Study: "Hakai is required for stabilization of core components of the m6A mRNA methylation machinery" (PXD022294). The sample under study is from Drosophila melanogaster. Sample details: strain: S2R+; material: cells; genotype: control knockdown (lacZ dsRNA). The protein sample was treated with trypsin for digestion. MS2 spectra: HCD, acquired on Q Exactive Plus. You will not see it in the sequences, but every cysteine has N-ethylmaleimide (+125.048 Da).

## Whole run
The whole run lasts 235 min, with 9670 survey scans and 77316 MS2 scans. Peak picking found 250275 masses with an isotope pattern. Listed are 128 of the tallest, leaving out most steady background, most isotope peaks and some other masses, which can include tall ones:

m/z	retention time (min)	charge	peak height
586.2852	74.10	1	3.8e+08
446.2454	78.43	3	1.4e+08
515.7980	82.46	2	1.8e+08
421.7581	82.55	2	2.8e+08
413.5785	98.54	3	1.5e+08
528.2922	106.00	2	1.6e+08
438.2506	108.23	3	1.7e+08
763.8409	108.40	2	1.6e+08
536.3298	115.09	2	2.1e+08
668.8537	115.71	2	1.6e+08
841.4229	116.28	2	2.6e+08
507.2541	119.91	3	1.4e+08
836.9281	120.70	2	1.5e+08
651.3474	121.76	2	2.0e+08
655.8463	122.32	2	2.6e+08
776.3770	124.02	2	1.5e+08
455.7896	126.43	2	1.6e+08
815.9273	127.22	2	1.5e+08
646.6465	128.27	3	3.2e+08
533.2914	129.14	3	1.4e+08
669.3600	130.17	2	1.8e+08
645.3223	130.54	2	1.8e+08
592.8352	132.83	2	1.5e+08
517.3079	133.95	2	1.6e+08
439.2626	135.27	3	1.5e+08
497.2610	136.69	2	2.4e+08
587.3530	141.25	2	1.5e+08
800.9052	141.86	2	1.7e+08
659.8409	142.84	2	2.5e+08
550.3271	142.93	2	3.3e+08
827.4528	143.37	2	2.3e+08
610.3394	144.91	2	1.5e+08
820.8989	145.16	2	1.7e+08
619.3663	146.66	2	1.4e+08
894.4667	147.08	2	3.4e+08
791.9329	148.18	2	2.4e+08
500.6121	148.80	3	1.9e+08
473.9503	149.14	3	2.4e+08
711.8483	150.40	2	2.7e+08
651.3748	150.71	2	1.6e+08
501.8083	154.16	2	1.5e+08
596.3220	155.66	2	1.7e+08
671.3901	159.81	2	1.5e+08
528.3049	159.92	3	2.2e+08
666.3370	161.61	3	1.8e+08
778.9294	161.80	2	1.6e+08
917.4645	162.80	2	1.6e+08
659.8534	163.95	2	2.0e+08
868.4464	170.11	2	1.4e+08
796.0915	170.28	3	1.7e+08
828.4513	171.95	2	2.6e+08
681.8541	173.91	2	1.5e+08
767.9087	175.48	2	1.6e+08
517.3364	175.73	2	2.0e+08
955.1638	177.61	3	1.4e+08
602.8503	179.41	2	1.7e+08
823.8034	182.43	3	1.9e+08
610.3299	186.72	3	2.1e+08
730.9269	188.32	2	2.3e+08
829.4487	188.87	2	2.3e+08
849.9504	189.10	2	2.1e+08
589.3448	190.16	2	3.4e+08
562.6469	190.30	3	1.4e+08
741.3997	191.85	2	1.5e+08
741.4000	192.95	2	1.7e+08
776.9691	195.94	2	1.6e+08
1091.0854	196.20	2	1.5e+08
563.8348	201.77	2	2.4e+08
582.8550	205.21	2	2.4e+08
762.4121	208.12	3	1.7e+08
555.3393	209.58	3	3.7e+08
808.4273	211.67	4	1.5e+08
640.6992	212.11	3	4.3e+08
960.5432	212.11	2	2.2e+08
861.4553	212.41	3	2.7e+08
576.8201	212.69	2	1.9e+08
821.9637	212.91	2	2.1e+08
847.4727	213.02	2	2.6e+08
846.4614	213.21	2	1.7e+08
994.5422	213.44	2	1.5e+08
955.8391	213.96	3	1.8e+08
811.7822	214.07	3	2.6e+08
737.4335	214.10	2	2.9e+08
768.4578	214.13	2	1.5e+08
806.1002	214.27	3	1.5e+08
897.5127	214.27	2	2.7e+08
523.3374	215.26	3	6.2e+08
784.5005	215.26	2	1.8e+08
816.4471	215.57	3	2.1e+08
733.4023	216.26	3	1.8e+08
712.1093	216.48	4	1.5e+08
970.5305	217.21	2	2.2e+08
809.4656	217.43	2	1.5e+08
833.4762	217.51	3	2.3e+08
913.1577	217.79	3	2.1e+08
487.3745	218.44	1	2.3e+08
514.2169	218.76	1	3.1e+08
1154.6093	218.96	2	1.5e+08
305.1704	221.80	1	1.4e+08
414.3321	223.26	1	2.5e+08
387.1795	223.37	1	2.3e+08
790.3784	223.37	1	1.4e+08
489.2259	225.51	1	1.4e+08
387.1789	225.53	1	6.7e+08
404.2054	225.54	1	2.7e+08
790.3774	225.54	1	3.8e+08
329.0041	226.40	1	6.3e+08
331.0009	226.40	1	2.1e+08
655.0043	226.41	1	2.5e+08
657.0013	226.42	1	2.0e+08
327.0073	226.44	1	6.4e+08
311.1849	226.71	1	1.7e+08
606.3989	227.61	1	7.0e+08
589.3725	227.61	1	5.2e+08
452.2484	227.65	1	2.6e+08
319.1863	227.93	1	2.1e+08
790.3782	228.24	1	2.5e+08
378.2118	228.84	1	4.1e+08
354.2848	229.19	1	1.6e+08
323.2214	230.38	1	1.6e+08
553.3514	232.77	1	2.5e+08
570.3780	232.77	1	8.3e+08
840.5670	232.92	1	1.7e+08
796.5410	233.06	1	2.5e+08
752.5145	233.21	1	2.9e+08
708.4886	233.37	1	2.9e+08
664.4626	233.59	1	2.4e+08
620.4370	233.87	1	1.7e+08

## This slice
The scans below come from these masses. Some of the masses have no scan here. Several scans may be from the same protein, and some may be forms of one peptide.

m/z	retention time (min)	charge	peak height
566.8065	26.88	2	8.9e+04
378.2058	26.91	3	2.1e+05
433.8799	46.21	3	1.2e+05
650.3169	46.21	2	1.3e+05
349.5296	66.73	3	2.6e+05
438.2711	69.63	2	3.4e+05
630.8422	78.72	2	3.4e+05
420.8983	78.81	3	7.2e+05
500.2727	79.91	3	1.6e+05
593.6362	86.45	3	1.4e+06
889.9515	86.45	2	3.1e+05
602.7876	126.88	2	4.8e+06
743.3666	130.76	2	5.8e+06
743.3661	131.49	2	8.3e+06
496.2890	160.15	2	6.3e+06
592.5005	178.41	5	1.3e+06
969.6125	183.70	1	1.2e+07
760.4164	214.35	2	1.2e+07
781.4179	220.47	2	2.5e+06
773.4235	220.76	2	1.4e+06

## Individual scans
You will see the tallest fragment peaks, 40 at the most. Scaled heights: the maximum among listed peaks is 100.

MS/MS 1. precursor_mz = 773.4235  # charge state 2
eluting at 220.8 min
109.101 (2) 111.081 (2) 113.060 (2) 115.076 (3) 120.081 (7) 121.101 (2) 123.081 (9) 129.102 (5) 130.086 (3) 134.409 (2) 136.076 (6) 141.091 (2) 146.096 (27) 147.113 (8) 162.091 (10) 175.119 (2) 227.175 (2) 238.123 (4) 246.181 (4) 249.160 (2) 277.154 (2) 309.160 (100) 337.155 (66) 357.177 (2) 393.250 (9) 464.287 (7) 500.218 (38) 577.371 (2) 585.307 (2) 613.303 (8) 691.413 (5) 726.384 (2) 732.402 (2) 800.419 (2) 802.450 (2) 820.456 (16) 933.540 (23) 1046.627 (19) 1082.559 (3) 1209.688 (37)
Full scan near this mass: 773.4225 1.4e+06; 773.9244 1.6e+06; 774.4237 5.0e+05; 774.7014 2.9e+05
Peaks accounted for: {"y1": 147.11, "y2": 246.18, "y3": 393.25, "y4": 464.29, "y5": 577.37, "y6": 691.41, "y7": 820.46, "y8": 933.54, "y9": 1046.63, "y10": 1209.69, "b2": 337.16, "b3": 500.22, "b4": 613.30, "b5": 726.38, "b8": 1082.56, "y1-H2O": 129.10, "y1-NH3": 130.09, "y7-H2O": 802.45, "a1": 162.09, "a2": 309.16, "a4": 585.31, "internal LL": 227.18, "internal YL-CO": 249.16, "internal YL": 277.15, "internal LEN": 357.18, "immonium F": 120.08, "immonium Y": 136.08}
Possible identities:
1. (+26.02)-YFYLLENLAFVK (leaning)
From: Precocious dissociation of sisters 5, isoform A (pds5, A1Z8S6), if the peptide is right

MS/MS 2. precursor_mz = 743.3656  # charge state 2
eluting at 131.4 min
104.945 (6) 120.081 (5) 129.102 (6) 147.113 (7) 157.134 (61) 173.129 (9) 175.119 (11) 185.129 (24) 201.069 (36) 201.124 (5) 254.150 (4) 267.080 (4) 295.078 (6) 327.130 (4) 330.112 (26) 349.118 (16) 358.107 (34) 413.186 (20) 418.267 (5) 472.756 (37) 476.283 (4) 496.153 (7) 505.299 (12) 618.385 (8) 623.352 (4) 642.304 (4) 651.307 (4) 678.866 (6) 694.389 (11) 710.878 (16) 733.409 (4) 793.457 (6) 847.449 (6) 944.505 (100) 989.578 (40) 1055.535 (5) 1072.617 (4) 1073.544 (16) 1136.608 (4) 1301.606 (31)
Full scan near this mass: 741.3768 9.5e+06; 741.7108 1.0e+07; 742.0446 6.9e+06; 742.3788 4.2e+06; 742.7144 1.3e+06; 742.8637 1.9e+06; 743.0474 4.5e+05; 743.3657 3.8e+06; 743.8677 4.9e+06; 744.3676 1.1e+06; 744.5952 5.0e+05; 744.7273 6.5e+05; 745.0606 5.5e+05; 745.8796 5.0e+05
Peaks accounted for: {"y1": 147.11, "y4": 418.27, "y5": 505.30, "y6": 618.39, "y7": 733.41, "y8": 847.45, "y9": 944.51, "y9^2+": 472.76, "y10": 1073.54, "y11": 1301.61, "y11^2+": 651.31, "b2": 185.13, "b3": 413.19, "y1-H2O": 129.10, "y10-H2O": 1055.54, "y11-H2O^2+": 642.30, "a2": 157.13, "internal LS-CO": 173.13, "internal LS": 201.12, "internal PND": 327.13, "internal CE-CO": 330.11, "internal CE": 358.11}
Possible identities:
1. AICEPNDLSTGLK (confident)
From: Precocious dissociation of sisters 5, isoform A (pds5, A1Z8S6)

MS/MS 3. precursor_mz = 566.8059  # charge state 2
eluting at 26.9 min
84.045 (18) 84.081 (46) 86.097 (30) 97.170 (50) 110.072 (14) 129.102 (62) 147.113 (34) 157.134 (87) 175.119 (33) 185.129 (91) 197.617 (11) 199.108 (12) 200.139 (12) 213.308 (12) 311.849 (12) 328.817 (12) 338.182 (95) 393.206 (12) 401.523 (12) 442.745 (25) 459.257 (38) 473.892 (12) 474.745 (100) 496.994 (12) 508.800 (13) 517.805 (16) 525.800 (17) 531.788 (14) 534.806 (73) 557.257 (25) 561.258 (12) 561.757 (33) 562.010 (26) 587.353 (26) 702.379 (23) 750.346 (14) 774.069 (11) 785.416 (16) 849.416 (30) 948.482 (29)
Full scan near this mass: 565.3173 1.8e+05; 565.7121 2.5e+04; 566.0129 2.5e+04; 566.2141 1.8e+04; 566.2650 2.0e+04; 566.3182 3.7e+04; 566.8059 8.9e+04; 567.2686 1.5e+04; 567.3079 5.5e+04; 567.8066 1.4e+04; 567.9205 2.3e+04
Peaks accounted for: {"y1": 147.11, "y4": 459.26, "y5": 587.35, "y6": 702.38, "y7": 849.42, "y8": 948.48, "y8^2+": 474.75, "b2": 185.13, "y1-H2O": 129.10, "y7-CH4SO": 785.42, "y8-CH4SO^2+": 442.75, "a2": 157.13, "parent-CH4SO^2+": 534.81, "immonium K-NH3": 84.08, "immonium L/I": 86.10}
Possible identities:
1. ALVM(+15.99)DKPNTK (confident)
From: Precocious dissociation of sisters 5, isoform A (pds5, A1Z8S6)

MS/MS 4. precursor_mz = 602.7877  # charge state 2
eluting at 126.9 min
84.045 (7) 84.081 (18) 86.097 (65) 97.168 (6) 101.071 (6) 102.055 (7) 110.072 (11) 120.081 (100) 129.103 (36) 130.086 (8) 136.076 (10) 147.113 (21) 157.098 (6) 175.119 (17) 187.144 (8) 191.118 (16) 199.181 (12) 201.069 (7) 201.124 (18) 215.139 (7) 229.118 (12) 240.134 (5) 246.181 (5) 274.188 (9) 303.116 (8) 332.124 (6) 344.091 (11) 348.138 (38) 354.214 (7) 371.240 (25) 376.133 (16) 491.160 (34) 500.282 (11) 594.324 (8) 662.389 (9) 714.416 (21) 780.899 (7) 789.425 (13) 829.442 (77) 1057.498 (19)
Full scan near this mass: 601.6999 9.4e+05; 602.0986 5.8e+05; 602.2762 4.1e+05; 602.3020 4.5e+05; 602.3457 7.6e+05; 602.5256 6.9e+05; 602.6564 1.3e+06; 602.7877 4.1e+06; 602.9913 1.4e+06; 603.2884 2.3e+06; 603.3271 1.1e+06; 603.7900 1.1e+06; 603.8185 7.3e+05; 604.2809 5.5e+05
Peaks accounted for: {"y1": 175.12, "y2": 274.19, "y3": 371.24, "y4": 500.28, "y6": 714.42, "y7": 829.44, "y8": 1057.50, "b2": 376.13, "b3": 491.16, "y3-NH3": 354.21, "a2": 348.14, "internal IT-CO": 187.14, "internal DI-CO": 201.12, "internal IT": 215.14, "internal DI": 229.12, "internal CD": 344.09, "immonium E-H2O": 84.05, "immonium L/I": 86.10, "immonium E": 102.06, "immonium F": 120.08}
Possible identities:
1. FCDITEPVR (confident)
From: Precocious dissociation of sisters 5, isoform A (pds5, A1Z8S6)

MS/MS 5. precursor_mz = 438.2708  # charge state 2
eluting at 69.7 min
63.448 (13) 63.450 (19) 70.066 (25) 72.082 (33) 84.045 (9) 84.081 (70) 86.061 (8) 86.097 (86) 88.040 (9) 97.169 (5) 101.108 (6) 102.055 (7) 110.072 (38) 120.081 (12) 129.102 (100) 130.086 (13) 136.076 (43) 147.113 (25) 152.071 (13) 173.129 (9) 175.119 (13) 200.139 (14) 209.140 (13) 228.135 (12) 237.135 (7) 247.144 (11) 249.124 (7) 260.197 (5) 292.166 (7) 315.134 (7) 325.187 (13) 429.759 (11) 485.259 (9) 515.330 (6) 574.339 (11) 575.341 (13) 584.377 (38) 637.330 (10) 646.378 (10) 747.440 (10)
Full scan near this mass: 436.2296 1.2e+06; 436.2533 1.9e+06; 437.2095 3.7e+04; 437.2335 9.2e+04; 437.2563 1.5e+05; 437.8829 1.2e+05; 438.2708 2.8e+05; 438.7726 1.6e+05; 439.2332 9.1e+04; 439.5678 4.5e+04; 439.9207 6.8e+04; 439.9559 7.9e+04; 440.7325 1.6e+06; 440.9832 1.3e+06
Peaks accounted for: {"y1": 147.11, "y2": 260.20, "y5": 584.38, "y6": 747.44, "b2": 292.17, "y1-H2O": 129.10, "y1-NH3": 130.09, "a1": 101.11, "parent-NH3^2+": 429.76, "internal PNL": 325.19, "immonium P": 70.07, "immonium K-NH3": 84.08, "immonium L/I": 86.10, "immonium Y": 136.08}
Possible identities:
1. KYPNLLK (fairly confident)
From: Precocious dissociation of sisters 5, isoform A (pds5, A1Z8S6)

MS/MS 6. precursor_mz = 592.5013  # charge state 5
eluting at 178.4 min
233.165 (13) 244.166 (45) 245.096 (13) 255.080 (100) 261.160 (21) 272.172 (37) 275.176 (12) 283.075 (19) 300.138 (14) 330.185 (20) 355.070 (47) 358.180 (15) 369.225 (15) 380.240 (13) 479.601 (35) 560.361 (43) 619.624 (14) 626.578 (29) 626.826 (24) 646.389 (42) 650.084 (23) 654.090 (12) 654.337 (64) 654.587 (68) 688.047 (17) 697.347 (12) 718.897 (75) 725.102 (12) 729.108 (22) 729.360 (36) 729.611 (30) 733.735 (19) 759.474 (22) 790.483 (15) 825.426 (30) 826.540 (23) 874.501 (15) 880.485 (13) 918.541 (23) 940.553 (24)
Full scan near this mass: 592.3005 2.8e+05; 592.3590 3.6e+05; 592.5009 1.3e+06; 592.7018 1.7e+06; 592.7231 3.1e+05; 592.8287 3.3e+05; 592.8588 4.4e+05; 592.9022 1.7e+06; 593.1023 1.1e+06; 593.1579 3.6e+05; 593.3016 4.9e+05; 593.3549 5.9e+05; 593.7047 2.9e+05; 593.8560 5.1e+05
Peaks accounted for: {"y5": 646.39, "y6": 759.47, "y6^2+": 380.24, "y7": 874.50, "y12^2+": 718.90, "y12^3+": 479.60, "a2": 300.14}
Possible identities:
1. CVQSSMHFLLNHPSLQHDITEKLR (tentative)
From: Precocious dissociation of sisters 5, isoform A (pds5, A1Z8S6), if the peptide is right

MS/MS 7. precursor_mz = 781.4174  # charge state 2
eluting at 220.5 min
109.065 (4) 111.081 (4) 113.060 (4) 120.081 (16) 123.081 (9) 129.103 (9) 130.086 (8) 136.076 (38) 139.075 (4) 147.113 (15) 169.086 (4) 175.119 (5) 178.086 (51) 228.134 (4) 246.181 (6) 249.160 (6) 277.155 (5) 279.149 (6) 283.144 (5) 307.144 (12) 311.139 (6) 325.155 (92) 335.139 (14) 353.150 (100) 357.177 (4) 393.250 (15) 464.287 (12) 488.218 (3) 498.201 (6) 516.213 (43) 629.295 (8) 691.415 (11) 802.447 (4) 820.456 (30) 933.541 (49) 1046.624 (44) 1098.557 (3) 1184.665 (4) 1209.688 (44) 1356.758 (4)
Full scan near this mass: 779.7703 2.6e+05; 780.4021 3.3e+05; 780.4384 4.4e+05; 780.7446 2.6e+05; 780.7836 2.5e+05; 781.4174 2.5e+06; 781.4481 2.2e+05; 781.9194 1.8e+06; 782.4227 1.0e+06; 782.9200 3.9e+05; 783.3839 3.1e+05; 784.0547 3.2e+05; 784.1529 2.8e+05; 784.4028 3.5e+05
Peaks accounted for: {"y1": 147.11, "y2": 246.18, "y3": 393.25, "y4": 464.29, "y6": 691.42, "y7": 820.46, "y8": 933.54, "y9": 1046.62, "y10": 1209.69, "y11": 1356.76, "b2": 353.15, "b3": 516.21, "b4": 629.30, "b8": 1098.56, "y1-H2O": 129.10, "y1-NH3": 130.09, "y7-H2O": 802.45, "b2-H2O": 335.14, "b3-H2O": 498.20, "a1": 178.09, "a2": 325.16, "a3": 488.22, "internal NL": 228.13, "internal YL-CO": 249.16, "internal YL": 277.16, "internal FY-CO": 283.14, "internal FY": 311.14, "internal LEN": 357.18, "immonium F": 120.08, "immonium Y": 136.08}
Possible identities:
1. (+42.01)-YFYLLENLAFVK (leaning)
From: Precocious dissociation of sisters 5, isoform A (pds5, A1Z8S6), if the peptide is right

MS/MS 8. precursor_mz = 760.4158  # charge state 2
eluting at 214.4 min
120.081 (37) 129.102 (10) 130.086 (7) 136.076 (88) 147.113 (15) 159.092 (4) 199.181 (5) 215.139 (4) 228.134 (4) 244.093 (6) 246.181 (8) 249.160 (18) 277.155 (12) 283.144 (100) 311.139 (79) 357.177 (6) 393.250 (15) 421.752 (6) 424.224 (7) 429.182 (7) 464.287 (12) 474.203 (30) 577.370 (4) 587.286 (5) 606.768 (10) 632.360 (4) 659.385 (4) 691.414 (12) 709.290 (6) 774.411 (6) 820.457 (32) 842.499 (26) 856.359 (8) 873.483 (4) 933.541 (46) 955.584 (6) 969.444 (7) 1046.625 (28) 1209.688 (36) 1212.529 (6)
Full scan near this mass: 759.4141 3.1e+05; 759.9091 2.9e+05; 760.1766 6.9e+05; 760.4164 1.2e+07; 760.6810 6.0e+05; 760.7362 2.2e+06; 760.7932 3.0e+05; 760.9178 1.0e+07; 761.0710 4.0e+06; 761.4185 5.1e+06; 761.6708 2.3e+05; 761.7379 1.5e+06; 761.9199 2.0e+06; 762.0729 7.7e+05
Peaks accounted for: {"y1": 147.11, "y2": 246.18, "y3": 393.25, "y4": 464.29, "y5": 577.37, "y6": 691.41, "y7": 820.46, "y8": 933.54, "y9": 1046.63, "y10": 1209.69, "b2": 311.14, "b3": 474.20, "b4": 587.29, "y1-H2O": 129.10, "y1-NH3": 130.09, "a2": 283.14, "internal NL": 228.13, "internal EN": 244.09, "internal YL-CO": 249.16, "internal YL": 277.16, "internal LEN": 357.18, "internal FYL": 424.22, "immonium F": 120.08, "immonium Y": 136.08}
Possible identities:
1. YFYLLENLAFVK (confident)
From: Precocious dissociation of sisters 5, isoform A (pds5, A1Z8S6)

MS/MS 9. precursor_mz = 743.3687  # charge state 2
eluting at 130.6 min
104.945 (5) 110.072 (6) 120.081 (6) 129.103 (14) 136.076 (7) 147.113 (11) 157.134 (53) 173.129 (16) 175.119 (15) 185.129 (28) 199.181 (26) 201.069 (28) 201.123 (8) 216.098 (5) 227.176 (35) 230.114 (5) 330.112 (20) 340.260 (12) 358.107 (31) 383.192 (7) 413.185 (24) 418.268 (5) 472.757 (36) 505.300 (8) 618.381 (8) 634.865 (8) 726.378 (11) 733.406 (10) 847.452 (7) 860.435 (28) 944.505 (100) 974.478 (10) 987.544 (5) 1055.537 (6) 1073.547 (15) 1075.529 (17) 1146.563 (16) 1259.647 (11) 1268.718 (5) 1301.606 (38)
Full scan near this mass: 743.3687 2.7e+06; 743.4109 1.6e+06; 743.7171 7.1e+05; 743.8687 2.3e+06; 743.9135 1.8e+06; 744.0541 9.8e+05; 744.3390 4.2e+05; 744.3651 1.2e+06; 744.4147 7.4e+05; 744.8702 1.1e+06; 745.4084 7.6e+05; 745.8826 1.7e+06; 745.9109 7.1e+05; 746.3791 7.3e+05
Same precursor as scan 2. Shared peaks include that scan's y5, y6, y7, y8, y9, y9^2+, y10 and y11.
Peaks accounted for: {"y1": 147.11, "y4": 418.27, "y5": 505.30, "y6": 618.38, "y7": 733.41, "y8": 847.45, "y9": 944.51, "y9^2+": 472.76, "y10": 1073.55, "y11": 1301.61, "b2": 185.13, "b3": 413.19, "y1-H2O": 129.10, "y10-H2O": 1055.54, "a2": 157.13, "internal LS-CO": 173.13, "internal LS": 201.12, "internal CE-CO": 330.11, "internal CE": 358.11}
Possible identities:
1. AICEPNDLSTGLK (confident)
From: Precocious dissociation of sisters 5, isoform A (pds5, A1Z8S6)

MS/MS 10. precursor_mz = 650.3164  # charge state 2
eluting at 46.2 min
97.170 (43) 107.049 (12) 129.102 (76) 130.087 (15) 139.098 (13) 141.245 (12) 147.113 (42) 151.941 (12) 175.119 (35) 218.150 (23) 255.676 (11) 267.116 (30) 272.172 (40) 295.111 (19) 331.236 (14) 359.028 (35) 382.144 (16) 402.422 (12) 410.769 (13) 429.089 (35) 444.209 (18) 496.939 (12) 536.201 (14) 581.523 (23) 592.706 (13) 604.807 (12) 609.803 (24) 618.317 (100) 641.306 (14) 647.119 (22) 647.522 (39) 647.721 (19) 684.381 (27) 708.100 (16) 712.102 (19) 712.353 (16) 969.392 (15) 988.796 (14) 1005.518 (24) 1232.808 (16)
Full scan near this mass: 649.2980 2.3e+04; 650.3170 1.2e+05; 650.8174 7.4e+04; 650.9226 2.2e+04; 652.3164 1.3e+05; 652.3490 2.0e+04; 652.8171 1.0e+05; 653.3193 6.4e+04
Peaks accounted for: {"y1": 147.11, "y2": 218.15, "y3": 331.24, "y9": 1005.52, "b2": 295.11, "b3": 382.14, "b8": 969.39, "y1-H2O": 129.10, "y1-NH3": 130.09, "a2": 267.12, "parent-CH4SO^2+": 618.32, "parent-H2O^2+": 641.31, "internal DSQL": 444.21}
Possible identities:
1. M(+15.99)FSEKDSQLAK (confident)
From: Precocious dissociation of sisters 5, isoform A (pds5, A1Z8S6)

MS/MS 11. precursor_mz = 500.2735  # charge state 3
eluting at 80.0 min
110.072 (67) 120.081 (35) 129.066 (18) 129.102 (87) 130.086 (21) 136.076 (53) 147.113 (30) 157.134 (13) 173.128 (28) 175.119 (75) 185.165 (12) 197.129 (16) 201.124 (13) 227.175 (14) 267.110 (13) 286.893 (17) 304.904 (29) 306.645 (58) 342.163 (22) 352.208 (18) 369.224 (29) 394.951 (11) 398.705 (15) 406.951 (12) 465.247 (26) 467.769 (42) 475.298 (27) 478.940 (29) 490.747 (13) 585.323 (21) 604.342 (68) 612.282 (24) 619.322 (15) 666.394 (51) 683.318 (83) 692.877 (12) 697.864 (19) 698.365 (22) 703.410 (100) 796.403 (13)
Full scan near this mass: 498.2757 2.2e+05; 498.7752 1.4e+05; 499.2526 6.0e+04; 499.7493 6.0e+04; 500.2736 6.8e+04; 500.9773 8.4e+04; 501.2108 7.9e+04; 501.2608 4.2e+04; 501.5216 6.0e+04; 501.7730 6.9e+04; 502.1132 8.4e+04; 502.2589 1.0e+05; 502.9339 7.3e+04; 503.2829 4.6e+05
Peaks accounted for: {"y1": 175.12, "y4": 475.30, "y5": 604.34, "y6": 703.41, "y6^2+": 352.21, "b2": 267.11, "b4": 465.25, "b5": 612.28, "b5^2+": 306.65, "b6": 683.32, "b6^2+": 342.16, "b7": 796.40, "b7^2+": 398.71, "b6-CH4SO": 619.32, "parent-CH4SO^3+": 478.94, "immonium H": 110.07}
Possible identities:
1. HEVVM(+15.99)AIVETAKR (confident)
From: Precocious dissociation of sisters 5, isoform A (pds5, A1Z8S6)

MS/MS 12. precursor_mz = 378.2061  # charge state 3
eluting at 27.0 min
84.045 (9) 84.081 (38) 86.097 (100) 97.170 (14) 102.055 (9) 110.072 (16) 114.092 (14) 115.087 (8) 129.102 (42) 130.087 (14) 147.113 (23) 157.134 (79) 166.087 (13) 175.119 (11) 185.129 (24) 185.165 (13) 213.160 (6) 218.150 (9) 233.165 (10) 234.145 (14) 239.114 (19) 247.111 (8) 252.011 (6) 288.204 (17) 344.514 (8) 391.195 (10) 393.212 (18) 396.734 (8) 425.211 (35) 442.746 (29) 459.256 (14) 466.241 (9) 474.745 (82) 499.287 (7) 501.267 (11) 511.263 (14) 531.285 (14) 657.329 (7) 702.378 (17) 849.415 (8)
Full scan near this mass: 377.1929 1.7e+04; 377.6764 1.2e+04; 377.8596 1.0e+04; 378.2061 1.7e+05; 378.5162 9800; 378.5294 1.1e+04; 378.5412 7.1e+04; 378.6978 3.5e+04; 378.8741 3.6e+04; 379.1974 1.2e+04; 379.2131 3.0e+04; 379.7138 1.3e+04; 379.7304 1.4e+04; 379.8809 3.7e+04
Same neutral mass as scan 3, at another charge and at about the same time. The peaks in common include scan 3's b2, y1, y4, y6, y7 and y8^2+.
Peaks accounted for: {"y1": 147.11, "y4": 459.26, "y6": 702.38, "y7": 849.42, "y7^2+": 425.21, "y8^2+": 474.75, "y9^2+": 531.29, "b2": 185.13, "y1-H2O": 129.10, "y1-NH3": 130.09, "y7-CH4SO^2+": 393.21, "y8-CH4SO^2+": 442.75, "y9-CH4SO^2+": 499.29, "b6-NH3": 657.33, "a2": 157.13, "internal LV-CO": 185.17, "internal LV": 213.16, "internal VM(+15.99)": 247.11, "immonium K-NH3": 84.08, "immonium L/I": 86.10}
Possible identities:
1. ALVM(+15.99)DKPNTK (confident)
From: Precocious dissociation of sisters 5, isoform A (pds5, A1Z8S6)

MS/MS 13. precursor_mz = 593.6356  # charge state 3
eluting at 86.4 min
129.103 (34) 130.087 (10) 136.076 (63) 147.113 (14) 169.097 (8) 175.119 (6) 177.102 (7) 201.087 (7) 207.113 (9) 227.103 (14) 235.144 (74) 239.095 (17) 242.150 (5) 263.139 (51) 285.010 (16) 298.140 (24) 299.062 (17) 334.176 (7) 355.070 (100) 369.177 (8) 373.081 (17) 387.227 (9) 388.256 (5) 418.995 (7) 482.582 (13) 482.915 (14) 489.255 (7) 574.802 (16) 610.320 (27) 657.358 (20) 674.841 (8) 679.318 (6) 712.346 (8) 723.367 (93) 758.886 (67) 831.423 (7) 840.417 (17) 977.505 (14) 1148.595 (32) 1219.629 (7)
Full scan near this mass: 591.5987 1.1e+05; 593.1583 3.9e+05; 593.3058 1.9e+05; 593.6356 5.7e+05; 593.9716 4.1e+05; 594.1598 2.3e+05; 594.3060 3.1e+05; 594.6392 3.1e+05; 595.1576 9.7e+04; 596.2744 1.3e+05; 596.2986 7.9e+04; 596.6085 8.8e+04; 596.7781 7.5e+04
Peaks accounted for: {"y1": 147.11, "y3": 388.26, "y9": 1148.60, "y9^2+": 574.80, "y10": 1219.63, "y10^2+": 610.32, "y11^2+": 674.84, "y12^2+": 723.37, "y12^3+": 482.58, "y13^2+": 758.89, "y14^2+": 840.42, "b2": 263.14, "b3": 334.18, "y1-H2O": 129.10, "y1-NH3": 130.09, "a2": 235.14, "internal AP": 169.10, "internal EA": 201.09, "internal PE": 227.10, "internal QI": 242.15, "internal APE": 298.14, "internal APEA": 369.18, "immonium Y": 136.08, "y12^3+ iso1": 482.92}
Possible identities:
1. VYAPEAPYKEQDQIK (confident)
From: Precocious dissociation of sisters 5, isoform A (pds5, A1Z8S6)

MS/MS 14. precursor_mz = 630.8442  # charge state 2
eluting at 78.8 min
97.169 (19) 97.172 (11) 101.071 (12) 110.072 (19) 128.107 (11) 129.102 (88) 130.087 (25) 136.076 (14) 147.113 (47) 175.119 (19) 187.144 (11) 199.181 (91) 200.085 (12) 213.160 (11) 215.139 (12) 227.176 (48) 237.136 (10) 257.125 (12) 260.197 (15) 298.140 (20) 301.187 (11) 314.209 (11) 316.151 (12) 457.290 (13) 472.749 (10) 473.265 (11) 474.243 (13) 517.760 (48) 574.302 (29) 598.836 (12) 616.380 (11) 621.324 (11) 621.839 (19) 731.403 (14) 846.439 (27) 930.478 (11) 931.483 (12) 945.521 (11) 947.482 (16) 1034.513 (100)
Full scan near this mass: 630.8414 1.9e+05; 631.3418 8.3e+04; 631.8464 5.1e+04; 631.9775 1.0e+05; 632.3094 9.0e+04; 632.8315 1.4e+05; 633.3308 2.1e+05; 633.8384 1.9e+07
Peaks accounted for: {"y1": 147.11, "y2": 260.20, "y5": 616.38, "y6": 731.40, "y7": 846.44, "y8": 947.48, "y8^2+": 474.24, "y9": 1034.51, "y9^2+": 517.76, "y10^2+": 574.30, "b2": 227.18, "b3": 314.21, "y1-H2O": 129.10, "y1-NH3": 130.09, "a2": 199.18, "parent-H2O^2+": 621.84}
Possible identities:
1. LLSTDDAERLK (confident)
From: Precocious dissociation of sisters 5, isoform A (pds5, A1Z8S6)

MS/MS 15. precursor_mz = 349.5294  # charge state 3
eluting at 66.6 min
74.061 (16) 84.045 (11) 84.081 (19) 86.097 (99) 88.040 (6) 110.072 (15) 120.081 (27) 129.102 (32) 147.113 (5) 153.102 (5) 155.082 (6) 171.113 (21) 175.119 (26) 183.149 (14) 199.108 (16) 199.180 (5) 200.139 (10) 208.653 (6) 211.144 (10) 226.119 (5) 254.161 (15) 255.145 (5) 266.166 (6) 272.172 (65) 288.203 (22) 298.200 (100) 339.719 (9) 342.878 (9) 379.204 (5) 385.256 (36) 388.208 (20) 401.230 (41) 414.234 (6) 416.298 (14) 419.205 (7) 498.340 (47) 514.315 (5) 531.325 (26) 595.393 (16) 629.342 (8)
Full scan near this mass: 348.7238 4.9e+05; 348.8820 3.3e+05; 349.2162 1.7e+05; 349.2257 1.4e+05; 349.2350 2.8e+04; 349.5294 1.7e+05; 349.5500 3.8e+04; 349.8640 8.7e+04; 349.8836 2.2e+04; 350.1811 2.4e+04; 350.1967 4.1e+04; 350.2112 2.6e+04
Peaks accounted for: {"y1": 175.12, "y2": 272.17, "b4": 419.21, "b7^2+": 388.21, "y2-H2O": 254.16, "y2-NH3": 255.15, "b7-H2O^2+": 379.20, "a1": 84.05, "internal GLKD": 414.23, "immonium K-NH3": 84.08, "immonium L/I": 86.10, "immonium D": 88.04, "immonium H": 110.07}
Possible identities:
1. (-17.03)-QLHGLKDPR (doubtful)
From: Precocious dissociation of sisters 5, isoform A (pds5, A1Z8S6), if the peptide is right

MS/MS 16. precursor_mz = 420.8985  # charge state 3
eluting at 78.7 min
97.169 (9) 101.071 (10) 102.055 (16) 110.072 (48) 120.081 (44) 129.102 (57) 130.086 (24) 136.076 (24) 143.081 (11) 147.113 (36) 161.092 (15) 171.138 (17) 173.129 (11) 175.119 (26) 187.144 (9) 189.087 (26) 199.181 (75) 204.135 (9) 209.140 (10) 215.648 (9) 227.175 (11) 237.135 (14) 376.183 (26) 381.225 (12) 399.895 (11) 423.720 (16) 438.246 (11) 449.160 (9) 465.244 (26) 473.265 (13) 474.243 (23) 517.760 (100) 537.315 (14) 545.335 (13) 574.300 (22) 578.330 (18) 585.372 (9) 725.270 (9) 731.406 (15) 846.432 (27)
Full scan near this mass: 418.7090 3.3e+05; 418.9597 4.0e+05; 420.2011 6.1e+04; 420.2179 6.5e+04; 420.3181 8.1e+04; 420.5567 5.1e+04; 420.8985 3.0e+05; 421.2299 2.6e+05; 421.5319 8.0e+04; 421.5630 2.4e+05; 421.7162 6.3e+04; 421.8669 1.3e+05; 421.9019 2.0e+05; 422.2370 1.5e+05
Same neutral mass as scan 14, at another charge and at about the same time. Shared peaks include scan 14's b2, y1, y6, y7, y8^2+, y9^2+ and y10^2+.
Peaks accounted for: {"y1": 147.11, "y6": 731.41, "y7": 846.43, "y7^2+": 423.72, "y8^2+": 474.24, "y9^2+": 517.76, "y10^2+": 574.30, "b2": 227.18, "y1-H2O": 129.10, "y1-NH3": 130.09, "a2": 199.18, "internal ST-CO": 161.09, "internal ST": 189.09, "immonium E": 102.06}
Possible identities:
1. LLSTDDAERLK (confident)
From: Precocious dissociation of sisters 5, isoform A (pds5, A1Z8S6)

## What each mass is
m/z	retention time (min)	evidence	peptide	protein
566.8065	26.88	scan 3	ALVM(+15.99)DKPNTK	pds5
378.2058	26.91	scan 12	ALVM(+15.99)DKPNTK	pds5
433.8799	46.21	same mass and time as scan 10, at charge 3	M(+15.99)FSEKDSQLAK	pds5
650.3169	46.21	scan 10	M(+15.99)FSEKDSQLAK	pds5
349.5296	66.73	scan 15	(-17.03)-QLHGLKDPR (only a guess)	pds5, if the peptide is right
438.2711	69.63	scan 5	KYPNLLK	pds5
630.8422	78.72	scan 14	LLSTDDAERLK	pds5
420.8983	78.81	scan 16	LLSTDDAERLK	pds5
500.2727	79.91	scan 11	HEVVM(+15.99)AIVETAKR	pds5
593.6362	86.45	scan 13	VYAPEAPYKEQDQIK	pds5
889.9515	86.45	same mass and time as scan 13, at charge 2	VYAPEAPYKEQDQIK	pds5
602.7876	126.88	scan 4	FCDITEPVR	pds5
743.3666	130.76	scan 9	AICEPNDLSTGLK	pds5
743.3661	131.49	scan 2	AICEPNDLSTGLK	pds5
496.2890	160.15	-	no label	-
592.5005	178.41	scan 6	CVQSSMHFLLNHPSLQHDITEKLR (uncertain)	pds5, if the peptide is right
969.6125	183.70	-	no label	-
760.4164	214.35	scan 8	YFYLLENLAFVK	pds5
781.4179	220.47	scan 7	(+42.01)-YFYLLENLAFVK (uncertain)	pds5, if the peptide is right
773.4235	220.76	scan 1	(+26.02)-YFYLLENLAFVK (uncertain)	pds5, if the peptide is right

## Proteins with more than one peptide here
- Scans 2, 3, 4, 5, 8, 9, 10, 11, 12, 13, 14 and 16: 9 peptides of Precocious dissociation of sisters 5, isoform A (pds5, A1Z8S6). These scans cover residues 80-94, 118-129, 230-239, 272-282, 290-307, 313-321, 359-371 and 412-424 of its 1218 residues. Scans 1, 6, 7 and 15 may belong here too.